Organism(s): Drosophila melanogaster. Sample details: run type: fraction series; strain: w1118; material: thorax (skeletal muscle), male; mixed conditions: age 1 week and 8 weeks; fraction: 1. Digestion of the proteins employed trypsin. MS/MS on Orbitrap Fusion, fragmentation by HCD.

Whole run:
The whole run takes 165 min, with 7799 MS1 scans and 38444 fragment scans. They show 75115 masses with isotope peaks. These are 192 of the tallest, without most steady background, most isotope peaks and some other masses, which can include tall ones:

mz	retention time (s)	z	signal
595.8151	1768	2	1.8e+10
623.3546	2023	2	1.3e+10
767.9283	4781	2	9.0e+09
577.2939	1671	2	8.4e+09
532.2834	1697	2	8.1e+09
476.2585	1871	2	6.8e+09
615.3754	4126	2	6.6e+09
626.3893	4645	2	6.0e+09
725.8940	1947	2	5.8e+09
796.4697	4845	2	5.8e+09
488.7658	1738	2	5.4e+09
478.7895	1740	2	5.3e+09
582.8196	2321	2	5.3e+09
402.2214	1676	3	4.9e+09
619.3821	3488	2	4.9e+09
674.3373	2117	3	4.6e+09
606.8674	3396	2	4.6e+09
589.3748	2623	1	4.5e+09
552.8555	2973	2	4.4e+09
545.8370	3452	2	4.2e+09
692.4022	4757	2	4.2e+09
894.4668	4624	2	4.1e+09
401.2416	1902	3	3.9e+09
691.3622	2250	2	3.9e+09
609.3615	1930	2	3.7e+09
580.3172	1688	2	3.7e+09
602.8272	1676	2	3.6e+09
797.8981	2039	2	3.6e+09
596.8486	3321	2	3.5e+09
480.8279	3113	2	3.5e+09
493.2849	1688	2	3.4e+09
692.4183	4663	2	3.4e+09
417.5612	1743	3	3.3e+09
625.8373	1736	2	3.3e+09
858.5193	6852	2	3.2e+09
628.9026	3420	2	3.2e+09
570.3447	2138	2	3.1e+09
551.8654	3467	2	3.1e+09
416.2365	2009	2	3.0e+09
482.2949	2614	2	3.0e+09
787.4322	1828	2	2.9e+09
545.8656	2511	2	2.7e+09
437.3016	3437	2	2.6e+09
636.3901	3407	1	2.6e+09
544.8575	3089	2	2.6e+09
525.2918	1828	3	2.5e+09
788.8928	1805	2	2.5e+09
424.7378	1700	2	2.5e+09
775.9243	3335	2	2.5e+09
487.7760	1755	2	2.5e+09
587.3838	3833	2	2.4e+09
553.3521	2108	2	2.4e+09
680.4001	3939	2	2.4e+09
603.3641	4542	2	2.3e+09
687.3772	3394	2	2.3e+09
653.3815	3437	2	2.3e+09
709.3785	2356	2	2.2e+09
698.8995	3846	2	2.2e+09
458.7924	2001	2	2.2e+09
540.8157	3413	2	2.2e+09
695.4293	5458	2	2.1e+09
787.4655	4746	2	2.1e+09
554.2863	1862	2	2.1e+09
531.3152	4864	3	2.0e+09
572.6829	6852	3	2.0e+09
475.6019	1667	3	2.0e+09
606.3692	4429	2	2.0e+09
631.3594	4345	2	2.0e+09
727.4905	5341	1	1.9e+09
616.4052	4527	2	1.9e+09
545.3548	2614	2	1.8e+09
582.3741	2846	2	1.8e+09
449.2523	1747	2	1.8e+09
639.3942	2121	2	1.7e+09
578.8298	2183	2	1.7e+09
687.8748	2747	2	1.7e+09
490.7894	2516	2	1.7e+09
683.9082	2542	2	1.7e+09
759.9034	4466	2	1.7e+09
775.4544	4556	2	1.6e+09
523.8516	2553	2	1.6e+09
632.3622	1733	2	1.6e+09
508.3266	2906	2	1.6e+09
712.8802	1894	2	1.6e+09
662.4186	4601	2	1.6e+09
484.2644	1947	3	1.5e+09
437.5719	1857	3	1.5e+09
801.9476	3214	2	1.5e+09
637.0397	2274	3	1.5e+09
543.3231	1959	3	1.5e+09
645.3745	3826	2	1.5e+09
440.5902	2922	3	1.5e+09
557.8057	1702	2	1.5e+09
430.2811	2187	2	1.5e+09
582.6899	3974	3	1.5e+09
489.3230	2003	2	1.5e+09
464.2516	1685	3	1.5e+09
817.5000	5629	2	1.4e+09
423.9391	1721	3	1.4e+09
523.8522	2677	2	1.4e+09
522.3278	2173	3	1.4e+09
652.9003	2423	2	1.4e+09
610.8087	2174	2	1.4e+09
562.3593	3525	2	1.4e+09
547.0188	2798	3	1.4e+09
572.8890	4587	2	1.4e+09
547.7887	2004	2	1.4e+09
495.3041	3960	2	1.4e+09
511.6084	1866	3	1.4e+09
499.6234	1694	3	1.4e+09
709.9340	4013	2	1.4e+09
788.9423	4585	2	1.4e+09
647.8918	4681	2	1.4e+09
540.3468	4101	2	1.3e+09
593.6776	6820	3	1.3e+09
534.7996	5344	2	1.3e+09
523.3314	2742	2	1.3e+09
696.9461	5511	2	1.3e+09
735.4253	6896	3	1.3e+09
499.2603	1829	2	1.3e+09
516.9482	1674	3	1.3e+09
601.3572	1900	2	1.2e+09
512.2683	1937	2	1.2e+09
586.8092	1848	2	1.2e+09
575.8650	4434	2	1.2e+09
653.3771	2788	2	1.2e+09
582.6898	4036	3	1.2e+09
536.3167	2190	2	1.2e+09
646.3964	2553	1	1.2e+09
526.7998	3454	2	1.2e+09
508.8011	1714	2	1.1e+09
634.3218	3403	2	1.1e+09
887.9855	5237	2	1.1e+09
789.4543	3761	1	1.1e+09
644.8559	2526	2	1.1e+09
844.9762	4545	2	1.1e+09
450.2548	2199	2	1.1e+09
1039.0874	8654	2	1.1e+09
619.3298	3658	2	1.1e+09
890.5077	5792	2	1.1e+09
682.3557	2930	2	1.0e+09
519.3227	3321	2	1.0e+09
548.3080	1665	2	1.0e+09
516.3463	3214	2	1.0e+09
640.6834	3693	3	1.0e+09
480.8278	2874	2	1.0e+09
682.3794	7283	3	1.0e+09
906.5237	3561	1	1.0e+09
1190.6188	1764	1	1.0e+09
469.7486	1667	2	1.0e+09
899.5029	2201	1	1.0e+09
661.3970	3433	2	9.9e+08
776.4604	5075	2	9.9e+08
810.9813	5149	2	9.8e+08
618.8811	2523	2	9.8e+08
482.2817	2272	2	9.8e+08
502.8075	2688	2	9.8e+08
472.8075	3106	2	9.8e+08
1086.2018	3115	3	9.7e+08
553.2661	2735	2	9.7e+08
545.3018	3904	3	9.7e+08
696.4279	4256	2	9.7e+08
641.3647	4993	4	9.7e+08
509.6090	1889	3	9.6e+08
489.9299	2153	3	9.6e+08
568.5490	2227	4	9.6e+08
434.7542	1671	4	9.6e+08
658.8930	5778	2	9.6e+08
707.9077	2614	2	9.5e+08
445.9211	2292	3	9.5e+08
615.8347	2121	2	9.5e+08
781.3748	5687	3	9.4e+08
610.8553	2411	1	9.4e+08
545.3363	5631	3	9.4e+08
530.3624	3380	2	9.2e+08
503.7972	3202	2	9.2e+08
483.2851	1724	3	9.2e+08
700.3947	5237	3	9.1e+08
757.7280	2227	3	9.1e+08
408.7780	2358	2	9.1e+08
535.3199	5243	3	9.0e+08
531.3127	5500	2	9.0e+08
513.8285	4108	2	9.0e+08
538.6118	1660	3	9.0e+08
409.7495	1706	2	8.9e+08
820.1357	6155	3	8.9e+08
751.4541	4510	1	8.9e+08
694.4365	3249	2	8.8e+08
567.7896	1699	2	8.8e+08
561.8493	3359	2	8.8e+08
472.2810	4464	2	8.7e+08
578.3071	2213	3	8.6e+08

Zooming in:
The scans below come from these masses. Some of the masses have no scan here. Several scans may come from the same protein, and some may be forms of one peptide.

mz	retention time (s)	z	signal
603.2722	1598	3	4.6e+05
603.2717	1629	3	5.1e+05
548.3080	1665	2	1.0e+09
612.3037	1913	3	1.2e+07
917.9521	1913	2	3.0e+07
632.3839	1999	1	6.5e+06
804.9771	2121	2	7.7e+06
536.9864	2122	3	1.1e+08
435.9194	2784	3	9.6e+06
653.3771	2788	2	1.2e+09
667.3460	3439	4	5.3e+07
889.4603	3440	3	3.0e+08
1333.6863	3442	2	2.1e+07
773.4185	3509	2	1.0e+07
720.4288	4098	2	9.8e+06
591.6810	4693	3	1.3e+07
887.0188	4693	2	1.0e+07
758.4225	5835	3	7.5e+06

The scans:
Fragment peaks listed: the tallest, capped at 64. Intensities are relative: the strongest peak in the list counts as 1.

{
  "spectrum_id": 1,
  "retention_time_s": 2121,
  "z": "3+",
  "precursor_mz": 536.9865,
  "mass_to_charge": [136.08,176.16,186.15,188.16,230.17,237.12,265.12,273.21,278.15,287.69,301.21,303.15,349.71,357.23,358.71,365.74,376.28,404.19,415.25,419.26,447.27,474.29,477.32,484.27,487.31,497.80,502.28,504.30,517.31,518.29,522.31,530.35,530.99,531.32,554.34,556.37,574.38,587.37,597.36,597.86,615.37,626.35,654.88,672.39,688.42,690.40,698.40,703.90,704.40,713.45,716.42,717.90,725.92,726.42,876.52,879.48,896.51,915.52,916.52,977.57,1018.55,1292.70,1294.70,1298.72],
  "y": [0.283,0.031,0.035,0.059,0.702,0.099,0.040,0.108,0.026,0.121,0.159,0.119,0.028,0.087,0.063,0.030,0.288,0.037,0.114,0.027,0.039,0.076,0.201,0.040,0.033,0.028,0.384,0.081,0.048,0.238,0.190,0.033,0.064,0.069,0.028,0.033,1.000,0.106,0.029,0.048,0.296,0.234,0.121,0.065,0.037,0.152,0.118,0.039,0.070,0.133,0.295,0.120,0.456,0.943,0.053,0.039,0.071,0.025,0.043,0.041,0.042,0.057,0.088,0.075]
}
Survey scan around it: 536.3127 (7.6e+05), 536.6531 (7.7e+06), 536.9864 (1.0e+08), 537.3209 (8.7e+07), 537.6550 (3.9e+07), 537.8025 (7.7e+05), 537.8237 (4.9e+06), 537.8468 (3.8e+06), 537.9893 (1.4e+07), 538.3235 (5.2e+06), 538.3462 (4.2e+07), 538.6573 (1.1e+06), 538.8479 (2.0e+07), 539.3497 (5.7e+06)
Ions assigned: 376.28 [y1 +K[TMT6plex]] | 477.32 [y2 +T] | 574.38 [y3 +P] | 287.69 [y3++] | 365.74 [y4++ +R] | 447.27 [y5++ +Y] | 497.80 [y6++ +T] | 554.34 [y7++ +L] | 597.86 [y8++ +S] | 654.88 [y9++ +N] | 301.21 [b1 +[TMT6plex]-A] | 415.25 [b2 +N] | 502.28 [b3 +S] | 615.37 [b4 +L] | 716.42 [b5 +T] | 879.48 [b6 +Y] | 518.29 [b7++ +R] | 556.37 [y3-H2O] | 713.45 [y4-NH3] | 357.23 [y4-NH3++] | 876.52 [y5-NH3] | 977.57 [y6-NH3] | 484.27 [b3-H2O] | 597.36 [b4-H2O] | 698.40 [b5-H2O] | 1018.55 [b7-NH3] | 273.21 [a1] | 474.29 [a3] | 587.37 [a4] | 688.42 [a5] | 530.99 [precursor-H2O+++] | 531.32 [precursor-NH3+++] | 237.12 [internal TY-CO] | 265.12 [internal TY] | 136.08 [Y immonium] | 230.17 [cleaved tag]
Peptide: [TMT6plex]-ANSLTYRPTK[TMT6plex]
Probability correct: 0.99
Source protein: BcDNA.GH08860 (Tps1, Q9Y119)

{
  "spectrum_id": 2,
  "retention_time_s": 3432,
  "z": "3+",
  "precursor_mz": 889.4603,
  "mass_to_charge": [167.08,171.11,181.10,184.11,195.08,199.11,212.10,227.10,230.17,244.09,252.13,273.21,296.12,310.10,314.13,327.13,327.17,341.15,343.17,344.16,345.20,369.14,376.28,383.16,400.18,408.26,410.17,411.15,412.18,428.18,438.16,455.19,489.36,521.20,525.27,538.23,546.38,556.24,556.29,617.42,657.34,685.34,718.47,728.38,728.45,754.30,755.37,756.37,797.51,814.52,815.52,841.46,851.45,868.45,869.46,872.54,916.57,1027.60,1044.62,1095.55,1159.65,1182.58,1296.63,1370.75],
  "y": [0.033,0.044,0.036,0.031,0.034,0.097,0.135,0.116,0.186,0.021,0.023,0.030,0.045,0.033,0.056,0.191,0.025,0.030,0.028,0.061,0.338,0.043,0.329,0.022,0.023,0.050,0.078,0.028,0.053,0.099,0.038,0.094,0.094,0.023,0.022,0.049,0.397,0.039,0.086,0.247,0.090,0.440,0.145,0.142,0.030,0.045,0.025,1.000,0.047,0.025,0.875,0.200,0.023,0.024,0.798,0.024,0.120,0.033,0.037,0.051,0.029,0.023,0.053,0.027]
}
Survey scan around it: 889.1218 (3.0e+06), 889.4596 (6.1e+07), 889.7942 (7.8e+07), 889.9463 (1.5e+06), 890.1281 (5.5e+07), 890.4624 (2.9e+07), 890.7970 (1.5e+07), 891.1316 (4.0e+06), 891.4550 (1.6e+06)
Ions assigned: 376.28 [y1 +K[TMT6plex]] | 489.36 [y2 +L] | 546.38 [y3 +G] | 617.42 [y4 +A] | 718.47 [y5 +T] | 815.52 [y6 +P] | 408.26 [y6++] | 916.57 [y7 +T] | 1044.62 [y8 +Q] | 1159.65 [y9 +D] | 1370.75 [y11 +PN] | 345.20 [b1 +[TMT6plex]-D] | 556.29 [b3 +PN] | 685.34 [b4 +E] | 756.37 [b5 +A] | 869.46 [b6 +I] | 1095.55 [b8 +PE] | 1182.58 [b9 +S] | 1296.63 [b10 +N] | 797.51 [y6-H2O] | 1027.60 [y8-NH3] | 851.45 [b6-H2O] | 657.34 [a4] | 728.38 [a5] | 841.46 [a6] | 171.11 [internal GL] | 181.10 [internal TP-H2O] | 184.11 [internal PN-CO] | 199.11 [internal TP] | 212.10 [internal PN] | 227.10 [internal PE] | 244.09 [internal NE] | 296.12 [internal PES-H2O] | 314.13 [internal PES] | 327.13 [internal PND] | 327.17 [internal QTP] | 341.15 [internal PNE] | 412.18 [internal PNEA] | 428.18 [internal PESN] | 455.19 [internal PNDQ] | 525.27 [internal PNEAI] | 556.24 [internal PNDQT] | 230.17 [cleaved tag]
Peptide: [TMT6plex]-DPNEAIPESNPNDQTPTAGLK[TMT6plex]
Probability correct: 0.99
Source protein: BcDNA.GH08860 (Tps1, Q9Y119)

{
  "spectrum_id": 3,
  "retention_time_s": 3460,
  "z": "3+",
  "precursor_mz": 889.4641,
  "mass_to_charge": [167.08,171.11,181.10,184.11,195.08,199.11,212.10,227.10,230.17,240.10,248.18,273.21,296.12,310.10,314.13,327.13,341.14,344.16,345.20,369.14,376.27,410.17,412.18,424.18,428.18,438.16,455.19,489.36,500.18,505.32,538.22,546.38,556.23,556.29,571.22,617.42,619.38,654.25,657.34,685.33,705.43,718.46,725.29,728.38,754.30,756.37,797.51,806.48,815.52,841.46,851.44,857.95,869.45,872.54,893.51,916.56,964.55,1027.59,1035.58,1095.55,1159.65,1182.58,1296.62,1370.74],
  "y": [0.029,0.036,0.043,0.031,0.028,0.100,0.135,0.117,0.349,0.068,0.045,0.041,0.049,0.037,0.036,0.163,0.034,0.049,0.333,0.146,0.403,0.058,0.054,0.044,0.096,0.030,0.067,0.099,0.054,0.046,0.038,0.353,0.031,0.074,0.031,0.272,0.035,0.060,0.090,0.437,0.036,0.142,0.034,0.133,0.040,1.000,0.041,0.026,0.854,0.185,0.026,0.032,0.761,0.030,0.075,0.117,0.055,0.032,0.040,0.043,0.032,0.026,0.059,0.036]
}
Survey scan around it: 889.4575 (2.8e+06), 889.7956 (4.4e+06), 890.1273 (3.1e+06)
The same precursor as scan 2 and at about the same time. Shared peaks include that scan's y2, y3, y4, y5, y6, y7, y9 and y11.
Ions assigned: 376.27 [y1 +K[TMT6plex]] | 489.36 [y2 +L] | 546.38 [y3 +G] | 617.42 [y4 +A] | 718.46 [y5 +T] | 815.52 [y6 +P] | 916.56 [y7 +T] | 1159.65 [y9 +DQ] | 1370.74 [y11 +PN] | 345.20 [b1 +[TMT6plex]-D] | 556.29 [b3 +PN] | 685.33 [b4 +E] | 756.37 [b5 +A] | 869.45 [b6 +I] | 1095.55 [b8 +PE] | 1182.58 [b9 +S] | 1296.62 [b10 +N] | 797.51 [y6-H2O] | 1027.59 [y8-NH3] | 851.44 [b6-H2O] | 657.34 [a4] | 728.38 [a5] | 841.46 [a6] | 171.11 [internal GL] | 181.10 [internal TP-H2O] | 184.11 [internal PN-CO] | 199.11 [internal TP] | 212.10 [internal PN] | 227.10 [internal PE] | 296.12 [internal PES-H2O] | 314.13 [internal PES] | 327.13 [internal PND] | 341.14 [internal PNE] | 412.18 [internal PNEA] | 428.18 [internal PESN] | 455.19 [internal PNDQ] | 556.23 [internal PNDQT] | 230.17 [cleaved tag]
Peptide: [TMT6plex]-DPNEAIPESNPNDQTPTAGLK[TMT6plex]
Probability correct: 0.99
Source protein: BcDNA.GH08860 (Tps1, Q9Y119)

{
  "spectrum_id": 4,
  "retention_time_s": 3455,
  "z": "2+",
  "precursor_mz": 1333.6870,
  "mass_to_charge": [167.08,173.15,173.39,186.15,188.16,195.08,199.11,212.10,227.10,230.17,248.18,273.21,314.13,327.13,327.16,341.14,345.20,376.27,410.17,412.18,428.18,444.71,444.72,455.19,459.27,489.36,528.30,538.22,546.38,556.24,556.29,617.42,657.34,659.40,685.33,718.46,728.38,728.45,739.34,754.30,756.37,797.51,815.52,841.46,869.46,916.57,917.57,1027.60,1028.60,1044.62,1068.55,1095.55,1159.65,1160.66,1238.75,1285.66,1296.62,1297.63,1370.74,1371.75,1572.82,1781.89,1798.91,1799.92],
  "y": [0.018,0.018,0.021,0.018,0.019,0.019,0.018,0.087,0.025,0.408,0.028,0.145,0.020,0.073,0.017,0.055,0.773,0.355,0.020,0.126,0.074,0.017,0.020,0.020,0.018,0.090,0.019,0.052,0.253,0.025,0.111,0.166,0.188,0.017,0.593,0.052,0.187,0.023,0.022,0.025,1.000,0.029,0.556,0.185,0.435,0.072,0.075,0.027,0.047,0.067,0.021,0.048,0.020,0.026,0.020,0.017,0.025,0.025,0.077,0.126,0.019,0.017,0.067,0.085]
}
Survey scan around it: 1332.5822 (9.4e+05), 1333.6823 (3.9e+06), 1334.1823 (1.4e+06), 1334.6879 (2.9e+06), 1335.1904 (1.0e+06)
The same neutral mass as scan 2, in a different charge state and at about the same time. The peaks in common include that scan's y3, y4, y5, y6, y7, y8, y9 and y11.
Ions assigned: 376.27 [y1 +K[TMT6plex]] | 489.36 [y2 +L] | 546.38 [y3 +G] | 617.42 [y4 +A] | 718.46 [y5 +T] | 815.52 [y6 +P] | 916.57 [y7 +T] | 1044.62 [y8 +Q] | 1159.65 [y9 +D] | 1370.74 [y11 +PN] | 345.20 [b1 +[TMT6plex]-D] | 556.29 [b3 +PN] | 685.33 [b4 +E] | 756.37 [b5 +A] | 869.46 [b6 +I] | 1095.55 [b8 +PE] | 1296.62 [b10 +SN] | 797.51 [y6-H2O] | 1027.60 [y8-NH3] | 739.34 [b5-NH3] | 528.30 [a3] | 657.34 [a4] | 728.38 [a5] | 841.46 [a6] | 199.11 [internal TP] | 212.10 [internal PN] | 227.10 [internal PE] | 314.13 [internal PES] | 327.13 [internal PND] | 327.16 [internal QTP] | 341.14 [internal PNE] | 412.18 [internal PNEA] | 428.18 [internal PESN] | 455.19 [internal PNDQ] | 556.24 [internal PNDQT] | 230.17 [cleaved tag] | 917.57 [y7 M+1] | 1160.66 [y9 M+1] | 1297.63 [b10 M+1] | 1371.75 [y11 M+1]
Peptide: [TMT6plex]-DPNEAIPESNPNDQTPTAGLK[TMT6plex]
Probability correct: 0.99
Source protein: BcDNA.GH08860 (Tps1, Q9Y119)

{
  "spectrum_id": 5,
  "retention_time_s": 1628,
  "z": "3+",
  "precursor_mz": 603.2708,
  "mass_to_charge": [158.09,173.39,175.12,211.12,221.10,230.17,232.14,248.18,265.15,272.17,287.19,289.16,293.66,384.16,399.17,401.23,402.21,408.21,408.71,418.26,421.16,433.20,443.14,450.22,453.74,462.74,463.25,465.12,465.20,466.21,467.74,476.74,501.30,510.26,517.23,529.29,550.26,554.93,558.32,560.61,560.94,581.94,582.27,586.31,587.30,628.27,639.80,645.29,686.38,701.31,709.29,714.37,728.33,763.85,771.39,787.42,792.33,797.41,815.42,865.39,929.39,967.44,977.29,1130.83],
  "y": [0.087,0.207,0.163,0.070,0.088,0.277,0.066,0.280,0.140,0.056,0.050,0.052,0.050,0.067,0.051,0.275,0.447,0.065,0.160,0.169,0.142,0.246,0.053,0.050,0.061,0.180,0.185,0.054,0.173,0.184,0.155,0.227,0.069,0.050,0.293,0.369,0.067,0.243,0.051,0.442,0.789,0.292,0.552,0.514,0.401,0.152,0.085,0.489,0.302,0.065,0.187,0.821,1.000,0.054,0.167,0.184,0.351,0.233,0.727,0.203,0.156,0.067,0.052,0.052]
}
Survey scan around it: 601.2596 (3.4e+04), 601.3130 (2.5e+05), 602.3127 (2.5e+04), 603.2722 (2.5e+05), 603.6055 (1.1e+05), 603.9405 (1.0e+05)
Ions assigned: 175.12 [y1 +R] | 232.14 [y2 +G] | 466.21 [y4 +SM[Oxidation]] | 709.29 [y6 +QD] | 287.19 [b1 +[TMT6plex]-G] | 401.23 [b2 +N] | 529.29 [b3 +Q] | 586.31 [b4 +G] | 714.37 [b5 +Q] | 815.42 [b6 +T] | 476.74 [b7++ +H] | 550.26 [b8++ +M[Oxidation]] | 158.09 [y1-NH3] | 402.21 [y4-CH4SO] | 517.23 [y5-CH4SO] | 645.29 [y6-CH4SO] | 792.33 [y7-CH4SO] | 929.39 [y8-CH4SO] | 797.41 [b6-H2O] | 467.74 [b7-H2O++] | 501.30 [a3] | 558.32 [a4] | 686.38 [a5] | 787.42 [a6] | 581.94 [precursor-CH4SO+++] | 230.17 [cleaved tag] | 582.27 [precursor-CH4SO+++ M+1]
Peptide: [TMT6plex]-GNQGQTHM[Oxidation]QDSM[Oxidation]GR
Probability correct: 0.99
Source protein: LP18708p (nocte, Q9W2U7)

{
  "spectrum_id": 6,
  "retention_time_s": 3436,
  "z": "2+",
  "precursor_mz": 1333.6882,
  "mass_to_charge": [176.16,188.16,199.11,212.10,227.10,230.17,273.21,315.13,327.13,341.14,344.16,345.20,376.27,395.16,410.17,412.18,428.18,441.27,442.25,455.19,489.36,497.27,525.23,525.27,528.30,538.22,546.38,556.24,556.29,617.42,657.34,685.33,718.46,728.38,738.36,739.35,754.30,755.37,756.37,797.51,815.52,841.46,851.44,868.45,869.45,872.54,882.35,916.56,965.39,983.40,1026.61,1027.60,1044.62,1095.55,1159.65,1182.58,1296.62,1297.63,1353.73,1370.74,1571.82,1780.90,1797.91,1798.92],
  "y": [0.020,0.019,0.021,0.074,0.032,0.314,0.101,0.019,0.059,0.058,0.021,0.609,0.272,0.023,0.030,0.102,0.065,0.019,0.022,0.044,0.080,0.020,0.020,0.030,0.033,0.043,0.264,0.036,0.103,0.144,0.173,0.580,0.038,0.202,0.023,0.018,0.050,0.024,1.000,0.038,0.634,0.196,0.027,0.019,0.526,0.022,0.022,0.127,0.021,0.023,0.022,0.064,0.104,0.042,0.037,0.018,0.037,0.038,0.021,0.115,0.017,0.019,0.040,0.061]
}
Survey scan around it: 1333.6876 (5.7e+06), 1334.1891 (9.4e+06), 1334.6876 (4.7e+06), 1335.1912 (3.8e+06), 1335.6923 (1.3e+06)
The same precursor as scan 4 and at about the same time. Shared peaks include scan 4's y3, y4, y5, y6, y7, y8, y9 and y11.
Ions assigned: 376.27 [y1 +K[TMT6plex]] | 489.36 [y2 +L] | 546.38 [y3 +G] | 617.42 [y4 +A] | 718.46 [y5 +T] | 815.52 [y6 +P] | 916.56 [y7 +T] | 1044.62 [y8 +Q] | 1159.65 [y9 +D] | 1370.74 [y11 +PN] | 1571.82 [y13 +SN] | 1797.91 [y15 +PE] | 345.20 [b1 +[TMT6plex]-D] | 442.25 [b2 +P] | 556.29 [b3 +N] | 685.33 [b4 +E] | 756.37 [b5 +A] | 869.45 [b6 +I] | 1095.55 [b8 +PE] | 1182.58 [b9 +S] | 1296.62 [b10 +N] | 797.51 [y6-H2O] | 1026.61 [y8-H2O] | 1027.60 [y8-NH3] | 1353.73 [y11-NH3] | 1780.90 [y15-NH3] | 738.36 [b5-H2O] | 739.35 [b5-NH3] | 851.44 [b6-H2O] | 528.30 [a3] | 657.34 [a4] | 728.38 [a5] | 841.46 [a6] | 199.11 [internal TP] | 212.10 [internal PN] | 227.10 [internal PE] | 315.13 [internal NEA] | 327.13 [internal PND] | 341.14 [internal PNE] | 412.18 [internal PNEA] | 428.18 [internal PESN] | 455.19 [internal PNDQ] | 525.23 [internal PESNP] | 525.27 [internal PNEAI] | 556.24 [internal PNDQT] | 230.17 [cleaved tag] | 1297.63 [b10 M+1] | 1798.92 [y15 M+1]
Peptide: [TMT6plex]-DPNEAIPESNPNDQTPTAGLK[TMT6plex]
Probability correct: 0.99
Source protein: BcDNA.GH08860 (Tps1, Q9Y119)

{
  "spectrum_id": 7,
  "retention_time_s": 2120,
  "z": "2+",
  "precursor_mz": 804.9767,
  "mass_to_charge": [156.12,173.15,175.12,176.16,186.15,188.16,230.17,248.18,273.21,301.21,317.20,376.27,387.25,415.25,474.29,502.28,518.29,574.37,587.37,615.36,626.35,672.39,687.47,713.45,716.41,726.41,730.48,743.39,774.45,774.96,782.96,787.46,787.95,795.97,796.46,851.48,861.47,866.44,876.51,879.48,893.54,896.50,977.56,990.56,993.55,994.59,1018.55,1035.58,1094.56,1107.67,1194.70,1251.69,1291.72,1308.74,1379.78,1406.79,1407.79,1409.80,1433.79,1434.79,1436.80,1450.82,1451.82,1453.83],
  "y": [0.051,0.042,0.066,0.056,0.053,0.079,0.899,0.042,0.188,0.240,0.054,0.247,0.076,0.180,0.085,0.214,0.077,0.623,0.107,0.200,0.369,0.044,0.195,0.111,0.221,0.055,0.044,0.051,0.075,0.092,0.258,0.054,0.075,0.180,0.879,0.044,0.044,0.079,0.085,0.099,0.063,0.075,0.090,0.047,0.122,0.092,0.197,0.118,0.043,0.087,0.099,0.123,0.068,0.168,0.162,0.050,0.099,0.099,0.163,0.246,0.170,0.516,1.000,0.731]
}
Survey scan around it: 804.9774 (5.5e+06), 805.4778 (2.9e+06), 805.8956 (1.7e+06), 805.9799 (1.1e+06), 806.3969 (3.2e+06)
Same neutral mass as scan 1, in a different charge state and at about the same time. Recurring here: that scan's b2, b3, b4, b5, b6, b7++, y1 and y3.
Ions assigned: 376.27 [y1 +K[TMT6plex]] | 574.37 [y3 +PT] | 730.48 [y4 +R] | 893.54 [y5 +Y] | 994.59 [y6 +T] | 1107.67 [y7 +L] | 1194.70 [y8 +S] | 1308.74 [y9 +N] | 301.21 [b1 +[TMT6plex]-A] | 415.25 [b2 +N] | 502.28 [b3 +S] | 615.36 [b4 +L] | 716.41 [b5 +T] | 879.48 [b6 +Y] | 1035.58 [b7 +R] | 518.29 [b7++] | 713.45 [y4-NH3] | 876.51 [y5-NH3] | 977.56 [y6-NH3] | 1291.72 [y9-NH3] | 861.47 [b6-H2O] | 1018.55 [b7-NH3] | 273.21 [a1] | 387.25 [a2] | 474.29 [a3] | 587.37 [a4] | 851.48 [a6] | 795.97 [precursor-H2O++] | 796.46 [precursor-NH3++] | 230.17 [cleaved tag]
Peptide: [TMT6plex]-ANSLTYRPTK[TMT6plex]
Probability correct: 0.99
Source protein: BcDNA.GH08860 (Tps1, Q9Y119)

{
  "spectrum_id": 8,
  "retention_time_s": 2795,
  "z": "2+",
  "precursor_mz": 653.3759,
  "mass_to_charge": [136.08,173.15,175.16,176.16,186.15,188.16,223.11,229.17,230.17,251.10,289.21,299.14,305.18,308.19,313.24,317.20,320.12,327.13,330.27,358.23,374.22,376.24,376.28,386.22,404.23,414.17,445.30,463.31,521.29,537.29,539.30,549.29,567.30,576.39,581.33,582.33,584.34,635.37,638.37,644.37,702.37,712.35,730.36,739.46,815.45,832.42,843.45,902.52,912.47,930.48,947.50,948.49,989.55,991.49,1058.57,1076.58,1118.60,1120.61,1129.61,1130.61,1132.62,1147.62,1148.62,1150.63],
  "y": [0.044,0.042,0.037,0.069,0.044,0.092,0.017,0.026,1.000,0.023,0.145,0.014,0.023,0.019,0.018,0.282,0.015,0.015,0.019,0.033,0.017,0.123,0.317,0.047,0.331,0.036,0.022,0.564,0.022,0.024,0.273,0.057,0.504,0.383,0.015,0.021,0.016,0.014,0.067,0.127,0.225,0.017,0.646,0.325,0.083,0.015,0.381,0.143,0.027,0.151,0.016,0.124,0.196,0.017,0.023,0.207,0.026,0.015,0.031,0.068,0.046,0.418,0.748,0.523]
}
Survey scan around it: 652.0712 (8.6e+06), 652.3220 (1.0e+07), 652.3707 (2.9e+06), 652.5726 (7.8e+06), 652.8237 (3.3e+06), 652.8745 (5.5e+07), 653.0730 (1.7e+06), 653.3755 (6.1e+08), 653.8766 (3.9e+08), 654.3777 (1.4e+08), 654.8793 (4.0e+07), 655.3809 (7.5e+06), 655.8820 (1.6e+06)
Ions assigned: 376.28 [y1 +K[TMT6plex]] | 463.31 [y2 +S] | 576.39 [y3 +L] | 739.46 [y4 +Y] | 902.52 [y5 +Y] | 989.55 [y6 +S] | 317.20 [b1 +[TMT6plex]-S] | 404.23 [b2 +S] | 567.30 [b3 +Y] | 730.36 [b4 +Y] | 843.45 [b5 +L] | 930.48 [b6 +S] | 445.30 [y2-H2O] | 386.22 [b2-H2O] | 549.29 [b3-H2O] | 712.35 [b4-H2O] | 912.47 [b6-H2O] | 289.21 [a1] | 376.24 [a2] | 539.30 [a3] | 702.37 [a4] | 815.45 [a5] | 644.37 [precursor-H2O++] | 223.11 [internal SY-CO] | 251.10 [internal SY] | 299.14 [internal YY-CO] | 327.13 [internal YY] | 414.17 [internal SYY] | 136.08 [Y immonium] | 230.17 [cleaved tag]
Peptide: [TMT6plex]-SSYYLSK[TMT6plex]
Probability correct: 0.99
Source protein: Glycerol-3-phosphate dehydrogenase (Gpo1, Q7K569)

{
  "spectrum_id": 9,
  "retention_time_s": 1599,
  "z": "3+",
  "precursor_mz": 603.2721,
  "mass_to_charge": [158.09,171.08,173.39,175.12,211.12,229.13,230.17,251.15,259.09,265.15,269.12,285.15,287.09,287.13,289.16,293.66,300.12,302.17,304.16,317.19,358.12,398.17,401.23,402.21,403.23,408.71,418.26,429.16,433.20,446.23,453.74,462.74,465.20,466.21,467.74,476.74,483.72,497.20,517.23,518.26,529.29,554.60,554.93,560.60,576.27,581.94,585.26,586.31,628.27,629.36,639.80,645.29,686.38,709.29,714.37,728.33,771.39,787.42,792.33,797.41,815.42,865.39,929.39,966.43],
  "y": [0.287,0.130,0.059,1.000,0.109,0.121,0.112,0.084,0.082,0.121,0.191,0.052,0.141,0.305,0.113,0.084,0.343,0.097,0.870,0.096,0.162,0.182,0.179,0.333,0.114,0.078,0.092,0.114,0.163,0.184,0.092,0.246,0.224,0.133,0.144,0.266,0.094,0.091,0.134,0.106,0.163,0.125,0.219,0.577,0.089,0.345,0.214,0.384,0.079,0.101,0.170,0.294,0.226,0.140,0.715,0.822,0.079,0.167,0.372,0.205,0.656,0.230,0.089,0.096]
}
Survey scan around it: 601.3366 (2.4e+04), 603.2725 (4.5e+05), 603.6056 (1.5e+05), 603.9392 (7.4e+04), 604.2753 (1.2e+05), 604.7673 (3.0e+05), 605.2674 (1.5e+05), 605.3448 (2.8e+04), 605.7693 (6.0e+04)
The same precursor as scan 5 and at about the same time. Shared peaks include scan 5's b3, b4, b5, b6, b7++, y1, y4 and y6.
Ions assigned: 175.12 [y1 +R] | 466.21 [y4 +SM[Oxidation]G] | 709.29 [y6 +QD] | 497.20 [y8++ +HM[Oxidation]] | 401.23 [b2 +[TMT6plex]-GN] | 529.29 [b3 +Q] | 586.31 [b4 +G] | 714.37 [b5 +Q] | 815.42 [b6 +T] | 476.74 [b7++ +H] | 158.09 [y1-NH3] | 402.21 [y4-CH4SO] | 517.23 [y5-CH4SO] | 645.29 [y6-CH4SO] | 792.33 [y7-CH4SO] | 929.39 [y8-CH4SO] | 465.20 [y8-CH4SO++] | 797.41 [b6-H2O] | 467.74 [b7-H2O++] | 686.38 [a5] | 787.42 [a6] | 581.94 [precursor-CH4SO+++] | 269.12 [internal GQT-H2O] | 287.13 [internal GQT] | 230.17 [cleaved tag]
Peptide: [TMT6plex]-GNQGQTHM[Oxidation]QDSM[Oxidation]GR
Probability correct: 0.99
Source protein: LP18708p (nocte, Q9W2U7)

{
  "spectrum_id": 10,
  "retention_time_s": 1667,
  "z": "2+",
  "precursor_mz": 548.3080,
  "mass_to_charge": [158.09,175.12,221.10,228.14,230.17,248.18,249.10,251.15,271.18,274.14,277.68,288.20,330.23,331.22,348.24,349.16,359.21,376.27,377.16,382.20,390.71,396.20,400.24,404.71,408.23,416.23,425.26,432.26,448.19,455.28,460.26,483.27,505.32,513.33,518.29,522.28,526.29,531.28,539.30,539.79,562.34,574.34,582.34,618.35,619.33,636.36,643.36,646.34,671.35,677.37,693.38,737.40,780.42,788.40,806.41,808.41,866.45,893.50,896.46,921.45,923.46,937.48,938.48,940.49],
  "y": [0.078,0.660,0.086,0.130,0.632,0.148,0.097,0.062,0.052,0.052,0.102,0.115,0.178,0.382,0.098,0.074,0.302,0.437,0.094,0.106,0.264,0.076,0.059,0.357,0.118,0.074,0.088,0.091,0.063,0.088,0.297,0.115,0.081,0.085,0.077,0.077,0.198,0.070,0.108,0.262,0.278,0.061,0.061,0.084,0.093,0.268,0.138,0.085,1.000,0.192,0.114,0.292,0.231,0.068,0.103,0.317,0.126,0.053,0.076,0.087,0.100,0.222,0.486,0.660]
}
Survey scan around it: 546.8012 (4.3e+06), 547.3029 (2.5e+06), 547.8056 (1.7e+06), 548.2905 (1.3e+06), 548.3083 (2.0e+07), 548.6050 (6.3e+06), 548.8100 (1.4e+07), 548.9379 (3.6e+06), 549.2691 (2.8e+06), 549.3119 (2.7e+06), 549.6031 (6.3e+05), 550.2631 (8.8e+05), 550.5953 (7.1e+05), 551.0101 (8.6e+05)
Ions assigned: 175.12 [y1 +R] | 288.20 [y2 +L] | 425.26 [y3 +H] | 539.30 [y4 +N] | 636.36 [y5 +P] | 737.40 [y6 +T] | 359.21 [b1 +[TMT6plex]-E] | 460.26 [b2 +T] | 671.35 [b4 +PN] | 808.41 [b5 +H] | 404.71 [b5++] | 158.09 [y1-NH3] | 271.18 [y2-NH3] | 408.23 [y3-NH3] | 522.28 [y4-NH3] | 619.33 [y5-NH3] | 396.20 [b5-NH3++] | 331.22 [a1] | 432.26 [a2] | 643.36 [a4] | 780.42 [a5] | 539.79 [precursor-NH3++] | 251.15 [internal HL] | 349.16 [internal PNH] | 230.17 [cleaved tag]
Peptide: [TMT6plex]-ETPNHLR
Probability correct: 0.99
Source protein: BcDNA.GH08860 (Tps1, Q9Y119)

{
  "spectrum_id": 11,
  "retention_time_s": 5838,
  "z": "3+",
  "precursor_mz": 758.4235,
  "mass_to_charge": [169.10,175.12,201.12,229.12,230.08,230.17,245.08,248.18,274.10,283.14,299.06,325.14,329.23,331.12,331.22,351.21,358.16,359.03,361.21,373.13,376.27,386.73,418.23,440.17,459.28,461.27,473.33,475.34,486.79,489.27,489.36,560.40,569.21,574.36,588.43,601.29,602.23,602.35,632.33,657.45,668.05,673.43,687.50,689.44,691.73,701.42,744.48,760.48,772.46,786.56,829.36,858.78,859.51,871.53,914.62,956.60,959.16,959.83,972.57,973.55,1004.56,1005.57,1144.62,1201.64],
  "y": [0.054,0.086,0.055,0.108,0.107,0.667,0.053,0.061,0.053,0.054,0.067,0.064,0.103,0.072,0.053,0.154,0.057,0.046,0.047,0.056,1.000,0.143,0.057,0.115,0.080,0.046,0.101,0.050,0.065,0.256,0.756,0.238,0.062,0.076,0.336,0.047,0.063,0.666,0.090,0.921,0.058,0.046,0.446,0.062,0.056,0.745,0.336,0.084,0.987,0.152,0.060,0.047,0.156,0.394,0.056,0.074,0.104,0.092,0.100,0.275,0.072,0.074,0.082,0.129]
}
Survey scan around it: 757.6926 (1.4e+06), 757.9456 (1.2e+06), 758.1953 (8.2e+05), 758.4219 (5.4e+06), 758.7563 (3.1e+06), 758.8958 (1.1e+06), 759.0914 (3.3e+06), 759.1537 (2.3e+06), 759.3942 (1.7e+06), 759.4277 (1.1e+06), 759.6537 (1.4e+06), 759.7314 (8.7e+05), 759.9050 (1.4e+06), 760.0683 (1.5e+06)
Ions assigned: 376.27 [y1 +K[TMT6plex]] | 489.36 [y2 +L] | 560.40 [y3 +A] | 657.45 [y4 +P] | 329.23 [y4++] | 744.48 [y5 +S] | 859.51 [y6 +D] | 973.55 [y7 +N] | 361.21 [b1 +[TMT6plex]-M] | 418.23 [b2 +G] | 489.27 [b3 +A] | 602.35 [b4 +I] | 701.42 [b5 +V] | 772.46 [b6 +A] | 871.53 [b7 +V] | 972.57 [b8 +T] | 1144.62 [b10 +GD] | 1201.64 [b11 +G] | 461.27 [a3] | 574.36 [a4] | 673.43 [a5] | 169.10 [internal PA] | 201.12 [internal VT] | 230.08 [internal ND] | 274.10 [internal TGD] | 331.12 [internal TGDG] | 230.17 [cleaved tag]
Peptide: [TMT6plex]-MGAIVAVTGDGVNDSPALK[TMT6plex]
Probability correct: 0.99
Source protein: Sodium/potassium-transporting ATPase subunit alpha (Atpalpha, P13607)

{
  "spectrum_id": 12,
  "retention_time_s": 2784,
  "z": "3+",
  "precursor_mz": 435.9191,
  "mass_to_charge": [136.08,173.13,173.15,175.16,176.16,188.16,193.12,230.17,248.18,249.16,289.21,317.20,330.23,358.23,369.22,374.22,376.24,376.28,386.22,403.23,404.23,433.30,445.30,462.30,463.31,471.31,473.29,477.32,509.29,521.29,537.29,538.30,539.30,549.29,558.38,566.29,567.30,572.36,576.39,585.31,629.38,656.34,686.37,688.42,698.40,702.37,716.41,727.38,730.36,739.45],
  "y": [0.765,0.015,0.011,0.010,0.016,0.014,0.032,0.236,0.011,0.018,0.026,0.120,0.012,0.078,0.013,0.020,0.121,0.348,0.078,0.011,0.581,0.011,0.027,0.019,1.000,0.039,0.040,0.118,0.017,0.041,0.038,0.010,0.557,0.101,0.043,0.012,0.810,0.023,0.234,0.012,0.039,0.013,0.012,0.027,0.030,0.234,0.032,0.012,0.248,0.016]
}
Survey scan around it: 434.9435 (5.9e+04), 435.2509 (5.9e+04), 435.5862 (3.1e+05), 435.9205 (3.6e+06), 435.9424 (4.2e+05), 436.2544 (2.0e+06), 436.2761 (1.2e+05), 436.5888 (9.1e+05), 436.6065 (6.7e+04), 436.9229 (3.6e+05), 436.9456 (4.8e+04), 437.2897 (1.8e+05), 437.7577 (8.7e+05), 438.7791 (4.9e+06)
The same neutral mass as scan 8, in a different charge state and at about the same time. The peaks in common include scan 8's b1, b2, b3, b4, y1, y2, y3 and y4.
Ions assigned: 376.28 [y1 +K[TMT6plex]] | 463.31 [y2 +S] | 576.39 [y3 +L] | 739.45 [y4 +Y] | 317.20 [b1 +[TMT6plex]-S] | 404.23 [b2 +S] | 567.30 [b3 +Y] | 730.36 [b4 +Y] | 445.30 [y2-H2O] | 558.38 [y3-H2O] | 386.22 [b2-H2O] | 549.29 [b3-H2O] | 289.21 [a1] | 376.24 [a2] | 539.30 [a3] | 702.37 [a4] | 136.08 [Y immonium] | 230.17 [cleaved tag]
Peptide: [TMT6plex]-SSYYLSK[TMT6plex]
Probability correct: 0.98
Source protein: Glycerol-3-phosphate dehydrogenase (Gpo1, Q7K569)

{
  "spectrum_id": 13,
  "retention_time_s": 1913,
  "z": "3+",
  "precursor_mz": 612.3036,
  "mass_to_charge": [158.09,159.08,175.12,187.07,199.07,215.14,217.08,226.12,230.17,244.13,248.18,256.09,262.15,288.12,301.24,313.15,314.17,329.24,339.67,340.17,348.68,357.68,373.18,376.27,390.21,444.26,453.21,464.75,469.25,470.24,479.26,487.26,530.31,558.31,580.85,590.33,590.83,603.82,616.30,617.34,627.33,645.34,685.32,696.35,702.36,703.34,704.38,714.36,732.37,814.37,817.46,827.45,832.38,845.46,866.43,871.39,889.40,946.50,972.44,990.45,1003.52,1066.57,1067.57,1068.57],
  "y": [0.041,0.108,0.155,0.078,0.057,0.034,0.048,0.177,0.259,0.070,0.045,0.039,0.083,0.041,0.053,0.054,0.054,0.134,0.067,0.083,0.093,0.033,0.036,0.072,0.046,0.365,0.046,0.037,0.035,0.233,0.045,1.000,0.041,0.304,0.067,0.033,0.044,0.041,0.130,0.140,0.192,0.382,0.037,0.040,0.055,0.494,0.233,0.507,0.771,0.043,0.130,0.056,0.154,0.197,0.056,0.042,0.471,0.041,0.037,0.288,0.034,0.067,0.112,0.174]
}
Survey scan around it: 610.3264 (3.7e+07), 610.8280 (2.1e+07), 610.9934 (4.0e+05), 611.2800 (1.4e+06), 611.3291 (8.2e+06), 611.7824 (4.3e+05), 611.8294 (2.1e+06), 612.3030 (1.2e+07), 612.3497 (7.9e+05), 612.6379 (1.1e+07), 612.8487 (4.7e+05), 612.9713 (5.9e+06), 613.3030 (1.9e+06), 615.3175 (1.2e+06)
Ions assigned: 175.12 [y1 +R] | 262.15 [y2 +S] | 390.21 [y3 +Q] | 487.26 [y4 +P] | 244.13 [y4++] | 616.30 [y5 +E] | 703.34 [y6 +S] | 832.38 [y7 +E] | 889.40 [y8 +G] | 990.45 [y9 +T] | 329.24 [b1 +[TMT6plex]-V] | 444.26 [b2 +D] | 558.31 [b3 +N] | 645.34 [b4 +S] | 732.37 [b5 +S] | 845.46 [b6 +L] | 946.50 [b7 +T] | 1003.52 [b8 +G] | 158.09 [y1-NH3] | 373.18 [y3-NH3] | 469.25 [y4-H2O] | 470.24 [y4-NH3] | 685.32 [y6-H2O] | 814.37 [y7-H2O] | 871.39 [y8-H2O] | 972.44 [y9-H2O] | 627.33 [b4-H2O] | 714.36 [b5-H2O] | 827.45 [b6-H2O] | 301.24 [a1] | 530.31 [a3] | 617.34 [a4] | 704.38 [a5] | 817.46 [a6] | 159.08 [internal TG] | 187.07 [internal GE] | 199.07 [internal ES-H2O] | 215.14 [internal LT] | 217.08 [internal ES] | 226.12 [internal PQ] | 288.12 [internal TGE] | 313.15 [internal PQS] | 230.17 [cleaved tag]
Peptide: [TMT6plex]-VDNSSLTGESEPQSR
Probability correct: 0.99
Source protein: Sodium/potassium-transporting ATPase subunit alpha (Atpalpha, P13607)

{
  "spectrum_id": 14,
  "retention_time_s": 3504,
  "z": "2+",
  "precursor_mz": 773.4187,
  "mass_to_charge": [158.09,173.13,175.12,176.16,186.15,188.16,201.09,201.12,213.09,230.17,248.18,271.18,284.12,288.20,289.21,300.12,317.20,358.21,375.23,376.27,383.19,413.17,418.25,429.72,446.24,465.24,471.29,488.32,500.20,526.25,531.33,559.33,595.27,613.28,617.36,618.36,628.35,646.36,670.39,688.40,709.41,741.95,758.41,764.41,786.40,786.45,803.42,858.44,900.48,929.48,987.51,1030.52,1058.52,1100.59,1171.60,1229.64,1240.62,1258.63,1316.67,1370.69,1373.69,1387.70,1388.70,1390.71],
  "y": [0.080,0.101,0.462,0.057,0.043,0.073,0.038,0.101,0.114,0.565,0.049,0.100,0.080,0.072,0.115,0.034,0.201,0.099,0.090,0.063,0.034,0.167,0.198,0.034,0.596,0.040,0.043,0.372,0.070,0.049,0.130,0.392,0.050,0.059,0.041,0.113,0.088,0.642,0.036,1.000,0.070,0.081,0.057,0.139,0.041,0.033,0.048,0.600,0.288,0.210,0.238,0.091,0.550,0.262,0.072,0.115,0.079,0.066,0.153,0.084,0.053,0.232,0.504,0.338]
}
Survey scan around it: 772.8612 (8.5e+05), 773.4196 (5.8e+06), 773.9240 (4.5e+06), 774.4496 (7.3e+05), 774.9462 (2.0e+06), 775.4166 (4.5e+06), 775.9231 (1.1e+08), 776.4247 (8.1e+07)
Ions assigned: 175.12 [y1 +R] | 288.20 [y2 +I] | 375.23 [y3 +S] | 488.32 [y4 +I] | 617.36 [y5 +E] | 688.40 [y6 +A] | 803.42 [y7 +D] | 900.48 [y8 +P] | 987.51 [y9 +S] | 1100.59 [y10 +L] | 1229.64 [y11 +E] | 317.20 [b1 +[TMT6plex]-S] | 446.24 [b2 +E] | 559.33 [b3 +L] | 646.36 [b4 +S] | 858.44 [b6 +PD] | 929.48 [b7 +A] | 1058.52 [b8 +E] | 1171.60 [b9 +I] | 1258.63 [b10 +S] | 158.09 [y1-NH3] | 271.18 [y2-NH3] | 358.21 [y3-NH3] | 471.29 [y4-NH3] | 670.39 [y6-H2O] | 786.40 [y7-NH3] | 628.35 [b4-H2O] | 1240.62 [b10-H2O] | 289.21 [a1] | 418.25 [a2] | 531.33 [a3] | 618.36 [a4] | 1030.52 [a8] | 764.41 [precursor-H2O++] | 173.13 [internal LS-CO] | 201.09 [internal AE] | 201.12 [internal LS] | 213.09 [internal PD] | 284.12 [internal PDA] | 300.12 [internal SPD] | 413.17 [internal PDAE] | 526.25 [internal PDAEI] | 613.28 [internal PDAEIS] | 230.17 [cleaved tag]
Peptide: [TMT6plex]-SELSPDAEISIR
Probability correct: 0.99
Source protein: RE10196p (CG10747, Q8SXL1)

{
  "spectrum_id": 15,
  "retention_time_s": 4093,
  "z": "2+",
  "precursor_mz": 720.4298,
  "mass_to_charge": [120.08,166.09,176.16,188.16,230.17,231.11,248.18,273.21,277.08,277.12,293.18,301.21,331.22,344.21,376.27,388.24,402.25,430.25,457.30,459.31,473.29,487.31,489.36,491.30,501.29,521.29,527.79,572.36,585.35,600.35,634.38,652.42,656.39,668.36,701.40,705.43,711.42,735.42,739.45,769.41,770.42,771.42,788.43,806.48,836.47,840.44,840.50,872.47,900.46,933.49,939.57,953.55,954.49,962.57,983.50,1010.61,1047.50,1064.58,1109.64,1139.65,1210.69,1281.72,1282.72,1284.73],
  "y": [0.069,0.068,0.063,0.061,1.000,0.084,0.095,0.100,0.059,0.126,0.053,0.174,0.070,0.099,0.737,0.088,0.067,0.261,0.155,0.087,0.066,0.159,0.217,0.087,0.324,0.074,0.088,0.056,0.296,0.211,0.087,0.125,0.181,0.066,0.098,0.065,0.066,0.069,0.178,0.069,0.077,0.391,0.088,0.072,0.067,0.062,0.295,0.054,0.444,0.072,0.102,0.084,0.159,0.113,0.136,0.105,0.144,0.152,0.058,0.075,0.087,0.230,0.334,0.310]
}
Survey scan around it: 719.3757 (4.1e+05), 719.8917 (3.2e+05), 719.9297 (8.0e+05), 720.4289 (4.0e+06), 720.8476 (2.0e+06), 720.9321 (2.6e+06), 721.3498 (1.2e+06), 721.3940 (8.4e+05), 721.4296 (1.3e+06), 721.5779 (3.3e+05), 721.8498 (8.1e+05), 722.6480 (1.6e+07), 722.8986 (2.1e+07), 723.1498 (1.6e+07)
Ions assigned: 376.27 [y1 +K[TMT6plex]] | 489.36 [y2 +L] | 652.42 [y3 +Y] | 739.45 [y4 +S] | 840.50 [y5 +T] | 939.57 [y6 +V] | 1010.61 [y7 +A] | 1139.65 [y8 +E] | 301.21 [b1 +[TMT6plex]-A] | 430.25 [b2 +E] | 501.29 [b3 +A] | 600.35 [b4 +V] | 701.40 [b5 +T] | 788.43 [b6 +S] | 1064.58 [b8 +YL] | 770.42 [b6-H2O] | 933.49 [b7-H2O] | 273.21 [a1] | 402.25 [a2] | 473.29 [a3] | 572.36 [a4] | 711.42 [precursor-H2O++] | 230.17 [cleaved tag]
Peptide: [TMT6plex]-AEAVTSYLK[TMT6plex]
Probability correct: 0.99
Source protein: Glycerol-3-phosphate dehydrogenase (Gpo1, Q7K569)

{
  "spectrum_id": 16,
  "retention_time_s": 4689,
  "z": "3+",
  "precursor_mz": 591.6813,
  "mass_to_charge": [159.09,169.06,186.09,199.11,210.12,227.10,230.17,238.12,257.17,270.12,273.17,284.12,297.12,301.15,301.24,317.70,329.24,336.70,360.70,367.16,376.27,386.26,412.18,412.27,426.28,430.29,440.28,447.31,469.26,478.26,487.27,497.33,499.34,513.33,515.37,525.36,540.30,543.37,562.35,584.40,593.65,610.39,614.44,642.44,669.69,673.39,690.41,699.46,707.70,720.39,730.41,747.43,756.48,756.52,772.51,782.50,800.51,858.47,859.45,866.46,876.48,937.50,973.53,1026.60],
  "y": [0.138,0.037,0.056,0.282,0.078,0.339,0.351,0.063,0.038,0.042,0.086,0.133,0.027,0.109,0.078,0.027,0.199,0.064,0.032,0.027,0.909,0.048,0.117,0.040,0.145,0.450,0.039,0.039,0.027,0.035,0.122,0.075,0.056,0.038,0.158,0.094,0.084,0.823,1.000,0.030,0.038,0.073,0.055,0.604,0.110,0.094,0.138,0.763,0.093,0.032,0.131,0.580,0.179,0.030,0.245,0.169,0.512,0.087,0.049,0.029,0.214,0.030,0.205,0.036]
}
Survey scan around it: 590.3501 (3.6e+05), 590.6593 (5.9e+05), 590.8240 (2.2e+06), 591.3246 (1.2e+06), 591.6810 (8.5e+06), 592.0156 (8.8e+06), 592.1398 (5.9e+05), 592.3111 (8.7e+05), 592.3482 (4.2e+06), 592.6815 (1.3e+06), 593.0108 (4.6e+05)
Ions assigned: 376.27 [y1 +K[TMT6plex]] | 562.35 [y2 +W] | 690.41 [y3 +Q] | 747.43 [y4 +G] | 876.48 [y5 +E] | 973.53 [y6 +P] | 487.27 [y6++] | 329.24 [b1 +[TMT6plex]-V] | 430.29 [b2 +T] | 543.37 [b3 +I] | 642.44 [b4 +V] | 699.46 [b5 +G] | 800.51 [b6 +T] | 1026.60 [b8 +PE] | 273.17 [y2-NH3++] | 673.39 [y3-NH3] | 730.41 [y4-NH3] | 858.47 [y5-H2O] | 859.45 [y5-NH3] | 478.26 [y6-H2O++] | 412.27 [b2-H2O] | 525.36 [b3-H2O] | 782.50 [b6-H2O] | 301.24 [a1] | 515.37 [a3] | 614.44 [a4] | 772.51 [a6] | 186.09 [internal GQ] | 199.11 [internal TP] | 227.10 [internal PE] | 284.12 [internal PEG] | 412.18 [internal PEGQ] | 159.09 [W immonium] | 230.17 [cleaved tag]
Peptide: [TMT6plex]-VTIVGTPEGQWK[TMT6plex]
Probability correct: 0.99
Source protein: IGF-II mRNA-binding protein, isoform L (Imp, M9NF14)

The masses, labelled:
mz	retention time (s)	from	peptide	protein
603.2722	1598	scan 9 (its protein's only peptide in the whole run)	[TMT6plex]-GNQGQTHM[Oxidation]QDSM[Oxidation]GR	nocte (rests on one peptide)
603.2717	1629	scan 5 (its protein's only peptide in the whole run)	[TMT6plex]-GNQGQTHM[Oxidation]QDSM[Oxidation]GR	nocte (rests on one peptide)
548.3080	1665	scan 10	[TMT6plex]-ETPNHLR	Tps1
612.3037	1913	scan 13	[TMT6plex]-VDNSSLTGESEPQSR	Atpalpha
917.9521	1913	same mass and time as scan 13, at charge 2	[TMT6plex]-VDNSSLTGESEPQSR	Atpalpha
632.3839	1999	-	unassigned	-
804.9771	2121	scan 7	[TMT6plex]-ANSLTYRPTK[TMT6plex]	Tps1
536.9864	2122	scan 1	[TMT6plex]-ANSLTYRPTK[TMT6plex]	Tps1
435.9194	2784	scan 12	[TMT6plex]-SSYYLSK[TMT6plex]	Gpo1
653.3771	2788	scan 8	[TMT6plex]-SSYYLSK[TMT6plex]	Gpo1
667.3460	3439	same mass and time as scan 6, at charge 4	[TMT6plex]-DPNEAIPESNPNDQTPTAGLK[TMT6plex]	Tps1
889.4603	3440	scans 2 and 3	[TMT6plex]-DPNEAIPESNPNDQTPTAGLK[TMT6plex]	Tps1
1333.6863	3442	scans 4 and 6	[TMT6plex]-DPNEAIPESNPNDQTPTAGLK[TMT6plex]	Tps1
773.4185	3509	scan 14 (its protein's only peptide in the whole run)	[TMT6plex]-SELSPDAEISIR	RE10196p (Q8SXL1) (rests on one peptide)
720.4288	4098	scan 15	[TMT6plex]-AEAVTSYLK[TMT6plex]	Gpo1
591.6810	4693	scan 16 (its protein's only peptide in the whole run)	[TMT6plex]-VTIVGTPEGQWK[TMT6plex]	Imp (rests on one peptide)
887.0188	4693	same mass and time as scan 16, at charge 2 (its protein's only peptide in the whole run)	[TMT6plex]-VTIVGTPEGQWK[TMT6plex]	Imp (rests on one peptide)
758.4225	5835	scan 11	[TMT6plex]-MGAIVAVTGDGVNDSPALK[TMT6plex]	Atpalpha

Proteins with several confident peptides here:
- Scans 1, 2, 3, 4, 6, 7 and 10: 3 peptides of BcDNA.GH08860 (Tps1, Q9Y119). These scans cover residues 74-94, 653-659 and 779-788 of its 809 residues.
- Scans 8, 12 and 15: 2 peptides of Glycerol-3-phosphate dehydrogenase (Gpo1, Q7K569). These scans cover residues 185-191 and 455-463 of its 724 residues.
- Scans 11 and 13: 2 peptides of Sodium/potassium-transporting ATPase subunit alpha (Atpalpha, P13607). These scans cover residues 231-245 and 726-744 of its 1041 residues.